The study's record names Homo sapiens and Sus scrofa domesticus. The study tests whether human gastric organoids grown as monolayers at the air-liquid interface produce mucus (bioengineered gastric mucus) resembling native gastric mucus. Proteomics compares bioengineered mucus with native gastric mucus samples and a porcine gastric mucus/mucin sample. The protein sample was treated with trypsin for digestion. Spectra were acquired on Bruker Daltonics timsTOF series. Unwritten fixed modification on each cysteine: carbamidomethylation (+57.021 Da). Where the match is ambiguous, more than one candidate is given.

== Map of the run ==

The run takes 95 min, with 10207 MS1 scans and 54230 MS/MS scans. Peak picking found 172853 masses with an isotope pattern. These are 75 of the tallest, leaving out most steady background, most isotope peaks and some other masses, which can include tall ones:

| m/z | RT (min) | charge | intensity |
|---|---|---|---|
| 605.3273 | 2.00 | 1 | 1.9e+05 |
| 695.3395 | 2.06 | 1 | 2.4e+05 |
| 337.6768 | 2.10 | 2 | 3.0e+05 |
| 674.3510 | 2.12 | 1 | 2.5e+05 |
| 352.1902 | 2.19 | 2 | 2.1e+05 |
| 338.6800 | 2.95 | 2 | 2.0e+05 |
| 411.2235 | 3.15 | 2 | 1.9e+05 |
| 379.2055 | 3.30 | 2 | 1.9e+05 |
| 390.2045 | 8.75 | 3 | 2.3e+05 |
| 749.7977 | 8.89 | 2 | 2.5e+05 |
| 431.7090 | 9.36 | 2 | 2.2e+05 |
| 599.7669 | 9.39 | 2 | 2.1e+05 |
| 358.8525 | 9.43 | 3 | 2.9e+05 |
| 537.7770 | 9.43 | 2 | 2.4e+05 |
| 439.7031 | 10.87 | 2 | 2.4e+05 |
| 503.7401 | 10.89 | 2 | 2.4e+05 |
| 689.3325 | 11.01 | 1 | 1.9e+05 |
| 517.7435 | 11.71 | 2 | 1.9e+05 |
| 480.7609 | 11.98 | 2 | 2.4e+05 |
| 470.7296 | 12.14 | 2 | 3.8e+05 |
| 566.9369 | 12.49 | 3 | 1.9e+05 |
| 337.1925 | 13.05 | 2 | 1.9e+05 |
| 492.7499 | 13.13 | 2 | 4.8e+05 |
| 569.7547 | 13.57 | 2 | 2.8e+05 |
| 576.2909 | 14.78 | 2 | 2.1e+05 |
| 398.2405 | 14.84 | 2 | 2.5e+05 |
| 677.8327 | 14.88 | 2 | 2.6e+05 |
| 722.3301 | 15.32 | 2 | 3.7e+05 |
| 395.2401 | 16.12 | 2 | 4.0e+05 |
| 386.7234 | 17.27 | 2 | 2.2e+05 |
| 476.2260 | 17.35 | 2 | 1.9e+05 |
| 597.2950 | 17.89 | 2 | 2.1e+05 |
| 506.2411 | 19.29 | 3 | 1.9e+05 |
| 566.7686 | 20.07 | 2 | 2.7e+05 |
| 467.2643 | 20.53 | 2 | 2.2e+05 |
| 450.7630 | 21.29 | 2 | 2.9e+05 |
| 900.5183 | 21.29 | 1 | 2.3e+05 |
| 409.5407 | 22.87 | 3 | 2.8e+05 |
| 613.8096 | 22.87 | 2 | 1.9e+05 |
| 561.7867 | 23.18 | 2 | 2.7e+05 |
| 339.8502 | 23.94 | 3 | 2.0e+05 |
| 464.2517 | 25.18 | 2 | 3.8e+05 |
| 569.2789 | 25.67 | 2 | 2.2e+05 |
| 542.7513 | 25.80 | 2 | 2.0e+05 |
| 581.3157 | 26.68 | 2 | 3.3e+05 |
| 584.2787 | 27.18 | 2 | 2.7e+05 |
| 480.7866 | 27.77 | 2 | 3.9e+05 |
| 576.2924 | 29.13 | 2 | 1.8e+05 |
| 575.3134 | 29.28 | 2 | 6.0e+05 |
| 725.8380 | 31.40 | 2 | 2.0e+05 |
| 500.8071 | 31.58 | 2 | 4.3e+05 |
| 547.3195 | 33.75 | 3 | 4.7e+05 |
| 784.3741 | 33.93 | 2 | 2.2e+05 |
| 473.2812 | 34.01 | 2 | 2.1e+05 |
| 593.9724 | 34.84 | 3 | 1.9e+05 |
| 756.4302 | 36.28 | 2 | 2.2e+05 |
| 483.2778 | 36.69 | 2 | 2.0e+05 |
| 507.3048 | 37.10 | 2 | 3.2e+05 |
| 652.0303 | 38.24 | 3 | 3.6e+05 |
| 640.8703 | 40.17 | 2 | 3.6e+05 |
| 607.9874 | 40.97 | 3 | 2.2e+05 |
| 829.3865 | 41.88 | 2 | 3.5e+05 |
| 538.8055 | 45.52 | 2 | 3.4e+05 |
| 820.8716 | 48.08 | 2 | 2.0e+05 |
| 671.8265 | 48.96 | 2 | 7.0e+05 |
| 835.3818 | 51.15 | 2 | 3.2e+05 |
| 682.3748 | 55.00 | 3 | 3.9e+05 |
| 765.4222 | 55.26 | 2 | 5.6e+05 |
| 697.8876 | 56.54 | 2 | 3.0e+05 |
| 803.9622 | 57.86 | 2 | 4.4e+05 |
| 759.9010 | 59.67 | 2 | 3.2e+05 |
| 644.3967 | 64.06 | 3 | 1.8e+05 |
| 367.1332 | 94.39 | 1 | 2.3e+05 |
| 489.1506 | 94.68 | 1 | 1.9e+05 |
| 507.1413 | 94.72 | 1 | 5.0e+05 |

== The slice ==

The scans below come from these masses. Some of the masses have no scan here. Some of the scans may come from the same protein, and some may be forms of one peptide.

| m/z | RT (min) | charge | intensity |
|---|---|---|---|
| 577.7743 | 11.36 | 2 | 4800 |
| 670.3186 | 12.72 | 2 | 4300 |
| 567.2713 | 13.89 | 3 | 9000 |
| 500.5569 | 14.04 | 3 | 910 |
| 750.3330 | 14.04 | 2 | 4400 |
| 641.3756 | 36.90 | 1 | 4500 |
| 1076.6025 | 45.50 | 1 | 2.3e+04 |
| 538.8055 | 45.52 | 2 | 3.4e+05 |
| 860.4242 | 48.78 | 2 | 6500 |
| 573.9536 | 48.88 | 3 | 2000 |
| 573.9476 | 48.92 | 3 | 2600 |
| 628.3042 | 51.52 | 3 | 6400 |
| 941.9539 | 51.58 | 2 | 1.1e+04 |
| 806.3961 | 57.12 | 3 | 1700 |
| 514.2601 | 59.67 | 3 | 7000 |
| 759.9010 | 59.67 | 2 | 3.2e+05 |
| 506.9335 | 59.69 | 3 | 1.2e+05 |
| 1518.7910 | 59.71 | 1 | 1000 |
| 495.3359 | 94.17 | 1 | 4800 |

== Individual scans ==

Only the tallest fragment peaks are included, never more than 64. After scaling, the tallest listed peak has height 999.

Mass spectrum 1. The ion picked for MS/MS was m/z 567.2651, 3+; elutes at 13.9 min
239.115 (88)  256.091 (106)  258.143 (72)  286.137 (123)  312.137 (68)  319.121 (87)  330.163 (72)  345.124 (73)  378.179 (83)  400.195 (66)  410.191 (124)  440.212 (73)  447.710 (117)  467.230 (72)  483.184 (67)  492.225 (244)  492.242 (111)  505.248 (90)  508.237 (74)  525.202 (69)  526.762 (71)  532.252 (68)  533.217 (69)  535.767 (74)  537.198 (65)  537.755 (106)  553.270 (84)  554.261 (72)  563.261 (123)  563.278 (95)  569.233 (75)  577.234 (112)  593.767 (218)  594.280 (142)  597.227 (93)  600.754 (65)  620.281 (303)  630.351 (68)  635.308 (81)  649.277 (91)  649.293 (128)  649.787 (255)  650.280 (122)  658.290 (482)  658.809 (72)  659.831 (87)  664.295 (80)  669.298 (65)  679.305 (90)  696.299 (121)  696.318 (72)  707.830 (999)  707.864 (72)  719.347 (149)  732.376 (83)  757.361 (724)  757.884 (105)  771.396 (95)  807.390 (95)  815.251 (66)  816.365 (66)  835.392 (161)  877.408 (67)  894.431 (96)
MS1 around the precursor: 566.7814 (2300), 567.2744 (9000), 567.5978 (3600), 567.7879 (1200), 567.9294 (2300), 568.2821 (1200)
Putative peptide: GEVVEN[Deamidated]THNVGAGGCAK
Estimated confidence: uncertain, 55%
Could also be: GEVVENTHN[Deamidated]VGAGGCAK - uncertain, 40%
Too few site-determining ions to place the modification firmly.
Source protein: Gastrokine-2 (GKN2, Q86XP6)
Annotation, assuming the first: 239.12 int. TH | 258.14 a3 | 286.14 b3 | 378.18 y3 | 483.18 int. EN[Deamidated]TH | 492.23 y5 | 563.26 y6 | 593.77 y12 2+ | 620.28 y7 | 649.28 y13-H2O 2+ | 649.79 y13-NH3 2+ | 658.29 y13 2+ | 707.83 y14 2+ | 719.35 y8 | 757.36 y15 2+ | 816.37 y9-NH3

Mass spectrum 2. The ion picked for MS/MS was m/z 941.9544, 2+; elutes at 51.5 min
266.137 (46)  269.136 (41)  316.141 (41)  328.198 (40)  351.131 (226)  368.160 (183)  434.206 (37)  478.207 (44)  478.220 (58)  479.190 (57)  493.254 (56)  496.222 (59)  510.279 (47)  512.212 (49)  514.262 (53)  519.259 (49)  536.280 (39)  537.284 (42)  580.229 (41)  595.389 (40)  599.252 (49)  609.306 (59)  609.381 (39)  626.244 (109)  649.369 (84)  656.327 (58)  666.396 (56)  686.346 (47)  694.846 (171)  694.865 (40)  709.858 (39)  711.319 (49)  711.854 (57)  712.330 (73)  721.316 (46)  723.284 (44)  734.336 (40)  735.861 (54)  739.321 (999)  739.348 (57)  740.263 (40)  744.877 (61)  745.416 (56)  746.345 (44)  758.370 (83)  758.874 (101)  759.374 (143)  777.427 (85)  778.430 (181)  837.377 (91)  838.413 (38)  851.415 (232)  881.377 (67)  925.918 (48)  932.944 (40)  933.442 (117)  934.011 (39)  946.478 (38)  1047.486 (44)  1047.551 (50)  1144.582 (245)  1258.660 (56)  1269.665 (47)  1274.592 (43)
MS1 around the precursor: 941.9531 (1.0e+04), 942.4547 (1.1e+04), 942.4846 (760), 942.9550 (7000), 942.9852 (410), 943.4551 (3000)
Putative peptide: MDHQNIPPLNNLQWY
Estimated confidence: secure, 99%
Source protein: Gastrokine-2 (GKN2, Q86XP6)
Annotation: 368.16 y2 | 478.21 y3-H2O | 479.19 y3-NH3 | 493.25 int. HQNI | 496.22 y3 | 609.31 y4 | 626.24 b5 | 649.37 int. PPLNNL | 721.32 b6-H2O | 739.32 b6 | 758.37 b13 2+ | 758.87 b13 2+ iso1 | 759.37 b13 2+ iso2 | 837.38 y6 | 851.42 b14 2+ | 932.94 precursor-H2O 2+ | 933.44 b8 | 1144.58 y9 | 1274.59 b11

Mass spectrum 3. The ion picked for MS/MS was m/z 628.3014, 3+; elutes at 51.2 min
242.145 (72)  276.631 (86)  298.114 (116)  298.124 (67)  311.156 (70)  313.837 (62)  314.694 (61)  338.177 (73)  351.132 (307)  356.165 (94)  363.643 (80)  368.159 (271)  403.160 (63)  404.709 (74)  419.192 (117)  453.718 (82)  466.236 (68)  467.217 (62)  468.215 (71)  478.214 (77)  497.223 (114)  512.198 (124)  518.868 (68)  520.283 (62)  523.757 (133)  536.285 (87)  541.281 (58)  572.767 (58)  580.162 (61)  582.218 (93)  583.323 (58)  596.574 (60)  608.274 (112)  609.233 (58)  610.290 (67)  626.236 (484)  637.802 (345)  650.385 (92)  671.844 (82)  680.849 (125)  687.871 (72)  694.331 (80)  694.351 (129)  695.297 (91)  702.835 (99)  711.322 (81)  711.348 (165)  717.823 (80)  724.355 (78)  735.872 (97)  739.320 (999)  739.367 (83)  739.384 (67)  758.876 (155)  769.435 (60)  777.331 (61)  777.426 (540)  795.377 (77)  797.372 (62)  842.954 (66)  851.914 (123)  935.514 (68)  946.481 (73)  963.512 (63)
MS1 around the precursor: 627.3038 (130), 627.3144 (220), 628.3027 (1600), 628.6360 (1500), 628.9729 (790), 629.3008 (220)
The same neutral mass as scan 2, at another charge and at about the same time. Shared peaks include that scan's b5, b6 and y2.
Putative peptide: MDHQNIPPLNNLQWY
Estimated confidence: secure, 99%
Source protein: Gastrokine-2 (GKN2, Q86XP6)
Annotation: 368.16 y2 | 467.22 b8 2+ | 512.20 b4 | 523.76 b9 2+ | 536.29 int. PPLNN | 626.24 b5 | 637.80 b11 2+ | 694.35 b12 2+ | 711.32 a6 | 739.32 b6

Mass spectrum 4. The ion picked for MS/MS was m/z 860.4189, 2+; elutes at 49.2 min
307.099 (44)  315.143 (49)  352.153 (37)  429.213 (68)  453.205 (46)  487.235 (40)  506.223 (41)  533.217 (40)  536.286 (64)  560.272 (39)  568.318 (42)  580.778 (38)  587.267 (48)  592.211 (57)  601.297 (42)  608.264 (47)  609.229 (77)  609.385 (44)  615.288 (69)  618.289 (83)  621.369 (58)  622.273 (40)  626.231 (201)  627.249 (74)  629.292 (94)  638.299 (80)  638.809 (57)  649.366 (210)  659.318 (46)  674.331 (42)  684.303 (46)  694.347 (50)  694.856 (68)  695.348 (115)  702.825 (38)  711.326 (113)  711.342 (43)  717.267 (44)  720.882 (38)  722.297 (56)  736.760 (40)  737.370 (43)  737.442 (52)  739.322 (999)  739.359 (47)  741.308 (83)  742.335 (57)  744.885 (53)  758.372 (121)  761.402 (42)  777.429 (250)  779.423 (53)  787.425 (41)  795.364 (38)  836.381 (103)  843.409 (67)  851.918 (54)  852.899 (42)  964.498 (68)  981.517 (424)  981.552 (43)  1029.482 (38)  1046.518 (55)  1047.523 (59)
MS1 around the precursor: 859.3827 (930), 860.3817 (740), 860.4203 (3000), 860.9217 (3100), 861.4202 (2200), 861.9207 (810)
Compared with scan 3, this peptide measures about 163.06 Da lighter. Recurring here: that scan's b5, b6 and b12 2+.
Putative peptide: MDHQNIPPLNNLQW
Estimated confidence: secure, 99%
Source protein: Gastrokine-2 (GKN2, Q86XP6)
Annotation: 429.21 y3-NH3 | 536.29 int. PPLNN | 560.27 y4 | 580.78 b10 2+ | 626.23 b5 | 629.29 b11-NH3 2+ | 649.37 int. PPLNNL | 674.33 y5 | 694.35 b12 2+ | 711.33 a6 | 722.30 b6-NH3 | 737.37 y12 2+ | 739.32 b6 | 758.37 b13 2+ | 787.43 y6 | 836.38 b7 | 851.92 precursor-NH3 2+ | 964.50 y8-NH3 | 981.52 y8 | 1029.48 b9-NH3 | 1046.52 b9 | 1047.52 b9 iso1

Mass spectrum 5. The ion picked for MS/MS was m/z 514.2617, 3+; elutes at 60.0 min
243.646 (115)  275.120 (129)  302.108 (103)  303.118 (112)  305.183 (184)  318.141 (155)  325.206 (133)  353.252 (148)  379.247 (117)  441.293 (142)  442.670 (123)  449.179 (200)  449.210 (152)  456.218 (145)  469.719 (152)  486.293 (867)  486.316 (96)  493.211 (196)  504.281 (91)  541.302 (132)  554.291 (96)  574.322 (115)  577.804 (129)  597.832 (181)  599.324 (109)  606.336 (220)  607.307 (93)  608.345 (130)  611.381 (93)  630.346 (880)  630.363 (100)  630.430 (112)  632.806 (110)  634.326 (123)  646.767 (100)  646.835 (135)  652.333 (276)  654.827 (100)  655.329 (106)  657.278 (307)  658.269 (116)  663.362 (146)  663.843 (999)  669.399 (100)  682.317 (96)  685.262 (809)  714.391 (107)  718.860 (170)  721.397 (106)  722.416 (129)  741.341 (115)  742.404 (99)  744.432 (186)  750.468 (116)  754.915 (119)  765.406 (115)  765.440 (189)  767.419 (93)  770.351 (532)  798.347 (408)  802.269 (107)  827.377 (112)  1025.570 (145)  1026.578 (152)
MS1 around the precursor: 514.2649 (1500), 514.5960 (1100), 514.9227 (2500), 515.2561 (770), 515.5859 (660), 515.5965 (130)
Putative peptide: not identified

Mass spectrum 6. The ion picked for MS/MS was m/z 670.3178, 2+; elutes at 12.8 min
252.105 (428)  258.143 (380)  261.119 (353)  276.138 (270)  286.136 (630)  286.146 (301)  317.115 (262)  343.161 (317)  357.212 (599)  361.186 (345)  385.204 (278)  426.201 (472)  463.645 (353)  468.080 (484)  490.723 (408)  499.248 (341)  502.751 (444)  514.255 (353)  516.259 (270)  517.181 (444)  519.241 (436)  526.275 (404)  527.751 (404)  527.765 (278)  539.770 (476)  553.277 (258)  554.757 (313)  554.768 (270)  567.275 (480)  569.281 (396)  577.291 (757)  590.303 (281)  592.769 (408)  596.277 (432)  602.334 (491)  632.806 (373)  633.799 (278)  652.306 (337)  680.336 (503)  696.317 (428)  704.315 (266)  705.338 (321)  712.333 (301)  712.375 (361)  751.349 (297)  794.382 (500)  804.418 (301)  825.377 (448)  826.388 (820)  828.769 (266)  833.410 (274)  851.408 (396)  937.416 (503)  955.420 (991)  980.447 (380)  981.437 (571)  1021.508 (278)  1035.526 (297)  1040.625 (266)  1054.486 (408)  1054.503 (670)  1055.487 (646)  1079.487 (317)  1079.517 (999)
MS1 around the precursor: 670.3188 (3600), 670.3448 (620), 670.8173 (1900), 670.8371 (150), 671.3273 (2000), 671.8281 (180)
Putative peptide: GEVVENTHNVGAGG
Estimated confidence: secure, 99%
Source protein: Gastrokine-2 (GKN2, Q86XP6)
Annotation: 258.14 a3 | 261.12 y4 | 286.14 b3 | 343.16 int. VEN | 357.21 a4 | 385.20 b4 | 490.72 b9 2+ | 514.26 b5 | 519.24 y11-NH3 2+ | 527.75 y11 2+ | 577.29 y12 2+ | 632.81 b13 2+ | 712.33 y8 | 826.39 y9 | 937.42 y10-H2O | 955.42 y10 | 980.45 b9 | 1054.49 y11 | 1079.52 b10

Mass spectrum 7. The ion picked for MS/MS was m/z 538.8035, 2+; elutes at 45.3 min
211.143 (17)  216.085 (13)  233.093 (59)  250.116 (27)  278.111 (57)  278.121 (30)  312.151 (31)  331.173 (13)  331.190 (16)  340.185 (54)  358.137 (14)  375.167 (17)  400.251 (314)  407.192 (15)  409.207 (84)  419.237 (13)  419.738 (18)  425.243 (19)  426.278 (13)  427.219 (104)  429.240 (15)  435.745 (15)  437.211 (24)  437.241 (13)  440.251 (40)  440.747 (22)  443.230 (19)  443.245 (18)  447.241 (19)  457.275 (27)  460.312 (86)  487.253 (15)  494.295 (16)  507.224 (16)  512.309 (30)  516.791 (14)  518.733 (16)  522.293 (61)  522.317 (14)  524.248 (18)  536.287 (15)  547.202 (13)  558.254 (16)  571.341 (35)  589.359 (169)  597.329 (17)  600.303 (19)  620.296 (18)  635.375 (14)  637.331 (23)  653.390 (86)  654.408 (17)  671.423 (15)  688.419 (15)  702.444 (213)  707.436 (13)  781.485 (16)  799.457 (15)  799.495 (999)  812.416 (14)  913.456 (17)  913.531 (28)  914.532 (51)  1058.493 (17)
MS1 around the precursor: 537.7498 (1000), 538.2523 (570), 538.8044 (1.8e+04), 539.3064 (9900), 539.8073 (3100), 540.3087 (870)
Putative peptide: YNPLESLIK
Estimated confidence: secure, 99%
Source protein: Gastrokine-2 (GKN2, Q86XP6)
Annotation: 211.14 int. PL | 250.12 a2 | 278.11 b2 | 340.19 int. PLE | 358.14 b3-NH3 | 375.17 b3 | 400.25 y7 2+ | 427.22 int. PLES | 457.28 y8 2+ | 460.31 y4 | 571.34 y5-H2O | 589.36 y5 | 653.39 int. PLESLI | 702.44 y6 | 781.49 y7-H2O | 799.50 y7 | 913.46 b8-NH3 | 913.53 y8

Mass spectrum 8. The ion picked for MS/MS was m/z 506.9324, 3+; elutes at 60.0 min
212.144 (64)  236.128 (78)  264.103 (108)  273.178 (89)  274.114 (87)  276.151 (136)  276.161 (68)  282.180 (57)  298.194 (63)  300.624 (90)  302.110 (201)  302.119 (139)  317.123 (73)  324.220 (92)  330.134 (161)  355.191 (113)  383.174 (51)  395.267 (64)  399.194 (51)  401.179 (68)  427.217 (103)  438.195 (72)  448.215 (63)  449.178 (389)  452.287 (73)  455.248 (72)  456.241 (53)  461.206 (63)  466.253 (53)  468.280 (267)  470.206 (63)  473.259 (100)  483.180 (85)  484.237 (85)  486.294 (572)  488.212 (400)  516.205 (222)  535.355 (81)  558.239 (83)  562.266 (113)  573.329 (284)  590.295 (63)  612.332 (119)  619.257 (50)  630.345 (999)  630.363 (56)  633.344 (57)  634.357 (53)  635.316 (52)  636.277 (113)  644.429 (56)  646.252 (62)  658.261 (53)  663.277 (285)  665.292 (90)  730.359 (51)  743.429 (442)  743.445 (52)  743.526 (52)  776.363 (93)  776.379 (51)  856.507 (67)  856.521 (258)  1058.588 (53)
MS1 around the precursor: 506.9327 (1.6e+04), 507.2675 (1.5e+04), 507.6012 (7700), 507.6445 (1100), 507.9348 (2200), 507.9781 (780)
Putative peptide: DVDWFLLGSPIEK
Estimated confidence: secure, 99%
Source protein: Gastrokine-2 (GKN2, Q86XP6)
Annotation: 276.15 y2 | 330.13 b3 | 401.18 int. VDW | 427.22 int. SPIE | 468.28 y4-H2O | 486.29 y4 | 488.21 a4 | 516.21 b4 | 562.27 int. DWFL | 573.33 y5 | 612.33 y6-H2O | 630.35 y6 | 663.28 b5 | 743.43 y7 | 776.36 b6 | 856.51 y8

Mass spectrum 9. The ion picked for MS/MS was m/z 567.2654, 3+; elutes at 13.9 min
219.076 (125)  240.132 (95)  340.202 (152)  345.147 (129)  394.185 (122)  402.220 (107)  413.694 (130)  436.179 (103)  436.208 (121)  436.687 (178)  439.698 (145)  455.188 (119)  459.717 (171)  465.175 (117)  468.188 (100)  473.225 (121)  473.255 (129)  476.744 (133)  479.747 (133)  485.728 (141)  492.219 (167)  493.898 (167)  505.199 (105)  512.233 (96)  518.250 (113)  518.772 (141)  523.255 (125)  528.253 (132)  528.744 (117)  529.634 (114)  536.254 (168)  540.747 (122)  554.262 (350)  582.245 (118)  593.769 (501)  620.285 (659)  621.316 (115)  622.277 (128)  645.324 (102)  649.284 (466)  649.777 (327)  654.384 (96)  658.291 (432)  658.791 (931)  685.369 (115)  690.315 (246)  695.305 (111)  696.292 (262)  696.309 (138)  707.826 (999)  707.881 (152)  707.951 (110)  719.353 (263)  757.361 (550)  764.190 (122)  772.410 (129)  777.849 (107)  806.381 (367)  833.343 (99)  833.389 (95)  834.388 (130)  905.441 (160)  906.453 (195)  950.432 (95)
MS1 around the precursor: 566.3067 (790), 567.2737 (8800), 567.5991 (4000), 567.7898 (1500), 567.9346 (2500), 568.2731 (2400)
Putative peptide: GEVVEN[Deamidated]THNVGAGGCAK
Estimated confidence: probable, 95%
Source protein: Gastrokine-2 (GKN2, Q86XP6)
Annotation: 468.19 int. N[Deamidated]THN | 485.73 y10 2+ | 492.22 y5 | 536.25 y11 2+ | 540.75 b10 2+ | 593.77 y12 2+ | 620.29 y7 | 649.28 y13-H2O 2+ | 649.78 y13-NH3 2+ | 658.29 y13 2+ | 707.83 y14 2+ | 719.35 y8 | 757.36 y15 2+ | 833.39 y9

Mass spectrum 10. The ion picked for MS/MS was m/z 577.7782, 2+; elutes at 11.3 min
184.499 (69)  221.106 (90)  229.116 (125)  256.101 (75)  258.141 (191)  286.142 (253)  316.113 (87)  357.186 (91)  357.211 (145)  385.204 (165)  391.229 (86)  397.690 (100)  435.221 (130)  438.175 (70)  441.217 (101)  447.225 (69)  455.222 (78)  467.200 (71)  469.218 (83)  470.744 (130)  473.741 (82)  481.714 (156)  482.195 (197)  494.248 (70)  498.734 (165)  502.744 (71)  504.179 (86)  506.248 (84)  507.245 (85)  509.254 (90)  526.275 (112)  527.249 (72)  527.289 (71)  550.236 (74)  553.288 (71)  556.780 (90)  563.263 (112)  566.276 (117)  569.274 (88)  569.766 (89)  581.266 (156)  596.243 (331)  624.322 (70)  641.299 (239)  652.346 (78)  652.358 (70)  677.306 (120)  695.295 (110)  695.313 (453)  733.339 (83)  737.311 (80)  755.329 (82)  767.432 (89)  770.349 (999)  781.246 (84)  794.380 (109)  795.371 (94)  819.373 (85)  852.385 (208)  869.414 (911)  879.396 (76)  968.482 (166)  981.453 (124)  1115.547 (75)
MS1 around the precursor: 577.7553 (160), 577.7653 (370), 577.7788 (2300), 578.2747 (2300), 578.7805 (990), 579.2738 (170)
Relative to scan 6, this peptide measures about 185.08 Da lighter. The peaks in common include scan 6's b3 and b4. Moved by the same mass: that scan's y8 to 527.25 (y5 here), y9 to 641.30 (y6 here), y10 to 770.35 (y7 here), y11 to 869.41 (y8 here).
Putative peptide: GEVVENTHNVG
Estimated confidence: secure, 99%
Source protein: Gastrokine-2 (GKN2, Q86XP6)
Annotation: 258.14 a3 | 286.14 b3 | 385.20 b4 | 467.20 int. NTHN | 481.71 b9-H2O 2+ | 509.25 y5-H2O | 527.25 y5 | 641.30 y6 | 770.35 y7 | 852.39 y8-NH3 | 869.41 y8 | 968.48 y9

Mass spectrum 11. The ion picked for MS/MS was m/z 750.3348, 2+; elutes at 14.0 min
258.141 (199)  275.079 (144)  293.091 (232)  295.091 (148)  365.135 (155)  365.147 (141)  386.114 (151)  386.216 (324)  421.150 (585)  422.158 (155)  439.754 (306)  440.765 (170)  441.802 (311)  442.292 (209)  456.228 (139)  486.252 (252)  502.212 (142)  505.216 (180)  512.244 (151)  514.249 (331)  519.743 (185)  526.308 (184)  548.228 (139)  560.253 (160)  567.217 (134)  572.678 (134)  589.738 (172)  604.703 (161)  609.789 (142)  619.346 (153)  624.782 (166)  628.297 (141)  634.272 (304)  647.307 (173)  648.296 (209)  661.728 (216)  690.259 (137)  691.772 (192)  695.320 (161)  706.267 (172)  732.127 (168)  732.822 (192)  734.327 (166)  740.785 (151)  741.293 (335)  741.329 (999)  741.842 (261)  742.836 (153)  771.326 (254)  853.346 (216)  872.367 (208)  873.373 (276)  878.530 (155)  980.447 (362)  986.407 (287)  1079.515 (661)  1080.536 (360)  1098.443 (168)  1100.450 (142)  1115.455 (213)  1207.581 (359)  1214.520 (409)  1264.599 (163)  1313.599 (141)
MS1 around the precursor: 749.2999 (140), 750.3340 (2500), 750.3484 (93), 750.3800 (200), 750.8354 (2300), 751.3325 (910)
Relative to scan 6, this peptide measures about 160.03 Da heavier. Recurring here: scan 6's b5, b9 and b10. Moved by the same mass: scan 6's y4 to 421.15 (y5 here), y8 to 872.37 (y9 here), y9 to 986.41 (y10 here), y10 to 1115.46 (y11 here), y11 to 1214.52 (y12 here).
Putative peptide: GEVVENTHNVGAGGC
Estimated confidence: secure, 99%
Source protein: Gastrokine-2 (GKN2, Q86XP6)
Annotation: 258.14 a3 | 293.09 y3 | 421.15 y5 | 514.25 b5 | 560.25 b11-NH3 2+ | 628.30 b6 | 634.27 y7 | 648.30 y13-H2O 2+ | 741.33 precursor-H2O 2+ | 771.33 y8 | 872.37 y9 | 980.45 b9 | 986.41 y10 | 1079.52 b10 | 1098.44 y11-NH3 | 1115.46 y11 | 1207.58 b12 | 1214.52 y12 | 1264.60 b13 | 1313.60 y13

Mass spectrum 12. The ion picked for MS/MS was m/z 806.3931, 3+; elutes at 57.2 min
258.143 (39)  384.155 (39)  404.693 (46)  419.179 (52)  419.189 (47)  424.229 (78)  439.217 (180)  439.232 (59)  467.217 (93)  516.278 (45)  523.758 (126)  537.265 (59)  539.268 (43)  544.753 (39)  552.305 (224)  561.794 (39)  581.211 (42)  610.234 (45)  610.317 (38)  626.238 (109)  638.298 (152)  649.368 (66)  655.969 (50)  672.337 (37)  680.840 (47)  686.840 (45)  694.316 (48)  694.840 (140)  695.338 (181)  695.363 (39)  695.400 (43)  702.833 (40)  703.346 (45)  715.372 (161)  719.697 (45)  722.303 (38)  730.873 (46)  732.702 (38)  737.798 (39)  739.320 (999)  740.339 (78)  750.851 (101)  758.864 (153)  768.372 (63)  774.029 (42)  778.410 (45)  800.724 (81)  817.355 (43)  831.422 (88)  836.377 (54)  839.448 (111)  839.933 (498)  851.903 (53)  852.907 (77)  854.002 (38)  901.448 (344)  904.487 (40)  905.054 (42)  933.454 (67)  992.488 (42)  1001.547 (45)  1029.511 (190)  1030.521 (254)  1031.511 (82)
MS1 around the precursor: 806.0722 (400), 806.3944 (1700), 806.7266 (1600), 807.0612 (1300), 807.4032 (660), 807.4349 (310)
Compared with scan 3, this peptide measures about 534.28 Da heavier. Shared peaks include scan 3's b5, b6, b8 2+ and b9 2+.
Putative peptide: MDHQNIPPLN[Deamidated]NLQWYIYEK
Estimated confidence: uncertain, 50%
Could also be: MDHQNIPPLNN[Deamidated]LQWYIYEK - uncertain, 45%
Too few site-determining ions to place the modification firmly.
Source protein: Gastrokine-2 (GKN2, Q86XP6)
Annotation, assuming the first: 258.14 y2-H2O | 439.22 y3 | 467.22 b8 2+ | 523.76 b9 2+ | 537.27 int. PPLN[Deamidated]N | 552.31 y4 | 626.24 b5 | 638.30 b11 2+ | 694.84 b12 2+ | 695.34 b12 2+ iso1 | 715.37 y5 | 722.30 b6-NH3 | 739.32 b6 | 758.86 b13 2+ | 800.72 precursor-NH3 3+ | 831.42 y13-NH3 2+ | 836.38 b7 | 839.93 y13 2+ | 851.90 b14 2+ | 901.45 y6 | 933.45 b15 2+ | 1029.51 y7

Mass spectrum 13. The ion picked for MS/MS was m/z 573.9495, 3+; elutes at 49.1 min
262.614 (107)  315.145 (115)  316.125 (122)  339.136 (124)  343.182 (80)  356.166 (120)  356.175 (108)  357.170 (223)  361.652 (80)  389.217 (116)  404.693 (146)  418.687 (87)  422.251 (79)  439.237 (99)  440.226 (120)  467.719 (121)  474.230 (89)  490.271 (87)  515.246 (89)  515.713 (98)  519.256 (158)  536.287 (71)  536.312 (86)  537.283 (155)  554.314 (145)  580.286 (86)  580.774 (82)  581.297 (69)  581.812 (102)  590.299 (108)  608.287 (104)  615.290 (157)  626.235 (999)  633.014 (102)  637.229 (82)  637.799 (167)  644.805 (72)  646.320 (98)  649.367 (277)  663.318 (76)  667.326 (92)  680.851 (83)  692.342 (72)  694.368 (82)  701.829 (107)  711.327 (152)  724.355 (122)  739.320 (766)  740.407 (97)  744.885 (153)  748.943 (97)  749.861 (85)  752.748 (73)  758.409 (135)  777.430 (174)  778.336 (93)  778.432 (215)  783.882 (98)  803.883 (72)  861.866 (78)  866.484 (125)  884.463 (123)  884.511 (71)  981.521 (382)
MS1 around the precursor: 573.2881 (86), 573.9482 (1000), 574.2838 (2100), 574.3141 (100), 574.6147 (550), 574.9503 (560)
The same neutral mass as scan 4, in a different charge state and at about the same time. Shared peaks include scan 4's b5, b6, b10 2+ and y8.
Putative peptide: MDHQNIPPLNNLQW
Estimated confidence: probable, 85%
Could also be: anything else - outside chance, 15%
Source protein: Gastrokine-2 (GKN2, Q86XP6)
Annotation: 315.15 y2-H2O | 316.13 y2-NH3 | 361.65 b6-NH3 2+ | 418.69 b7 2+ | 515.25 b9-NH3 2+ | 536.29 int. PPLNN | 580.77 b10 2+ | 626.24 b5 | 637.80 b11 2+ | 649.37 int. PPLNNL | 711.33 a6 | 739.32 b6 | 749.86 b13-NH3 2+ | 884.46 y7 | 981.52 y8

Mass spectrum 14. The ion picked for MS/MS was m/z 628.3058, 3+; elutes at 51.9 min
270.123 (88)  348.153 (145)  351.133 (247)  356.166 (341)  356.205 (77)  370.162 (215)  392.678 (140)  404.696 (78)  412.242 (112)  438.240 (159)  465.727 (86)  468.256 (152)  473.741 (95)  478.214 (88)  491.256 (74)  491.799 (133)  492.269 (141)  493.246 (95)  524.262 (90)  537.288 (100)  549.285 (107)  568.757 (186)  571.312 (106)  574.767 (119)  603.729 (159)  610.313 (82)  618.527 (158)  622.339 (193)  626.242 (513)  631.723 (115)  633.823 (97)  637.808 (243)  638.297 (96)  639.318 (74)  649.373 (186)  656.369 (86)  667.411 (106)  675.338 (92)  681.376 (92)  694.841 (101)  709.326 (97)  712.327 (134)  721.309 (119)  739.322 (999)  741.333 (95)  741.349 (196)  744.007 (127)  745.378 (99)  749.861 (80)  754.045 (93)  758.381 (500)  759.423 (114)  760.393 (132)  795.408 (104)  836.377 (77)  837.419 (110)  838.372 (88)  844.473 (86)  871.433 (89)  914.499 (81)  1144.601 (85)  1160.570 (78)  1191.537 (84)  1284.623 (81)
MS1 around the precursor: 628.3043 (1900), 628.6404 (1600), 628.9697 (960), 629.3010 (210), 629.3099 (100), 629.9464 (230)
The same neutral mass as scan 2, in a different charge state and at about the same time. Recurring here: scan 2's b5, b6, b13 2+ and y9.
Putative peptide: MDHQNIPPLNNLQWY
Estimated confidence: probable, 85%
Could also be: anything else - outside chance, 15%
Source protein: Gastrokine-2 (GKN2, Q86XP6)
Annotation: 370.16 b6 2+ | 478.21 y3-H2O | 626.24 b5 | 637.81 b11 2+ | 649.37 int. PPLNNL | 721.31 b6-H2O | 739.32 b6 | 749.86 b13-NH3 2+ | 758.38 b13 2+ | 836.38 b7 | 1144.60 y9 | 1160.57 b10

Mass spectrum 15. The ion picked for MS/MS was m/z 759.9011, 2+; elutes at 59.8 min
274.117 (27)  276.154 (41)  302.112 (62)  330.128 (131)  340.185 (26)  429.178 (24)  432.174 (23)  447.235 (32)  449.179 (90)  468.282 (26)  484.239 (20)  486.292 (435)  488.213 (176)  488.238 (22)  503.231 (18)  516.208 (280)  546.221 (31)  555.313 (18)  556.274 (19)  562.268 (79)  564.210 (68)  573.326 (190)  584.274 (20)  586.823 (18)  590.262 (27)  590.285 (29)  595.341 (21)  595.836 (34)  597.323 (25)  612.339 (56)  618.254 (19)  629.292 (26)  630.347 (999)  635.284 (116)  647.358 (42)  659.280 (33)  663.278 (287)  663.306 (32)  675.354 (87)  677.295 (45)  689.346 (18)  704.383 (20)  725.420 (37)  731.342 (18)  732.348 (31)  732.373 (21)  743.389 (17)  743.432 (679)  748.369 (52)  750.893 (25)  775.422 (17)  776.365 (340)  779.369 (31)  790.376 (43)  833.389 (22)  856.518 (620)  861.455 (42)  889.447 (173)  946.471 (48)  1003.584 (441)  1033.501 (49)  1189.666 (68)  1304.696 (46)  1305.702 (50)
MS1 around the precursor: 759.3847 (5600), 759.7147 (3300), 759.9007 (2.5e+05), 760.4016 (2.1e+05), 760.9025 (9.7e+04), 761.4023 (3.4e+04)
Same neutral mass as scan 8, at another charge and at about the same time. Shared peaks include that scan's b5, b6, y2, y4, y5, y6, y7 and y8.
Putative peptide: DVDWFLLGSPIEK
Estimated confidence: secure, 99%
Source protein: Gastrokine-2 (GKN2, Q86XP6)
Annotation: 274.12 int. DW-CO | 276.15 y2 | 302.11 int. DW | 330.13 b3 | 340.19 int. PIE | 449.18 int. DWF | 468.28 y4-H2O | 486.29 y4 | 488.21 a4 | 516.21 b4 | 555.31 y5-H2O | 562.27 int. DWFL | 573.33 y5 | 586.82 y10-NH3 2+ | 595.34 y10 2+ | 612.34 y6-H2O | 630.35 y6 | 635.28 a5 | 663.28 b5 | 725.42 y7-H2O | 743.43 y7 | 748.37 a6 | 750.89 precursor-H2O 2+ | 776.37 b6 | 856.52 y8 | 861.46 a7 | 889.45 b7 | 946.47 b8 | 1003.58 y9 | 1033.50 b9 | 1189.67 y10 | 1304.70 y11 | 1305.70 y11 iso1

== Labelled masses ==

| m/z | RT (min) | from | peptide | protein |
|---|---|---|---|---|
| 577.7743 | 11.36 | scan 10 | GEVVENTHNVG | GKN2 |
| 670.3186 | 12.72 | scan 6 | GEVVENTHNVGAGG | GKN2 |
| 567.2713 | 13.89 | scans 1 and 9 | GEVVEN[Deamidated]THNVGAGGCAK | GKN2 |
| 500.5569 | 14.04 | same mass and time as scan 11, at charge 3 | GEVVENTHNVGAGGC | GKN2 |
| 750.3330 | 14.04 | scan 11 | GEVVENTHNVGAGGC | GKN2 |
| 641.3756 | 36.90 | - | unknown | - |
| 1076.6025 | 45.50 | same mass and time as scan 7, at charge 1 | YNPLESLIK | GKN2 |
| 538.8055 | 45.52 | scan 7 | YNPLESLIK | GKN2 |
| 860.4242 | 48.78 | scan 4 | MDHQNIPPLNNLQW | GKN2 |
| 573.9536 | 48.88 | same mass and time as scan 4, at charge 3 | MDHQNIPPLNNLQW | GKN2 |
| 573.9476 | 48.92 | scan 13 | MDHQNIPPLNNLQW | GKN2 |
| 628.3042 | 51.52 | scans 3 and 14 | MDHQNIPPLNNLQWY | GKN2 |
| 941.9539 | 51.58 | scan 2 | MDHQNIPPLNNLQWY | GKN2 |
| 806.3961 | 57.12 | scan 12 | MDHQNIPPLN[Deamidated]NLQWYIYEK (site uncertain) | GKN2 |
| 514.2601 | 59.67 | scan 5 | unknown | - |
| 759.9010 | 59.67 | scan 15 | DVDWFLLGSPIEK | GKN2 |
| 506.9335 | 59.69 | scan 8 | DVDWFLLGSPIEK | GKN2 |
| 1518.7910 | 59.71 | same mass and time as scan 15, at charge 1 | DVDWFLLGSPIEK | GKN2 |
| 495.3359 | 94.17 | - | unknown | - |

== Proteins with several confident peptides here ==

- Scans 1, 2, 3, 4, 6, 7, 8, 9, 10, 11, 12, 13, 14 and 15: 9 peptides of Gastrokine-2 (GKN2, Q86XP6). These scans cover residues 86-104, 120-141 and 151-167 of its 184 residues.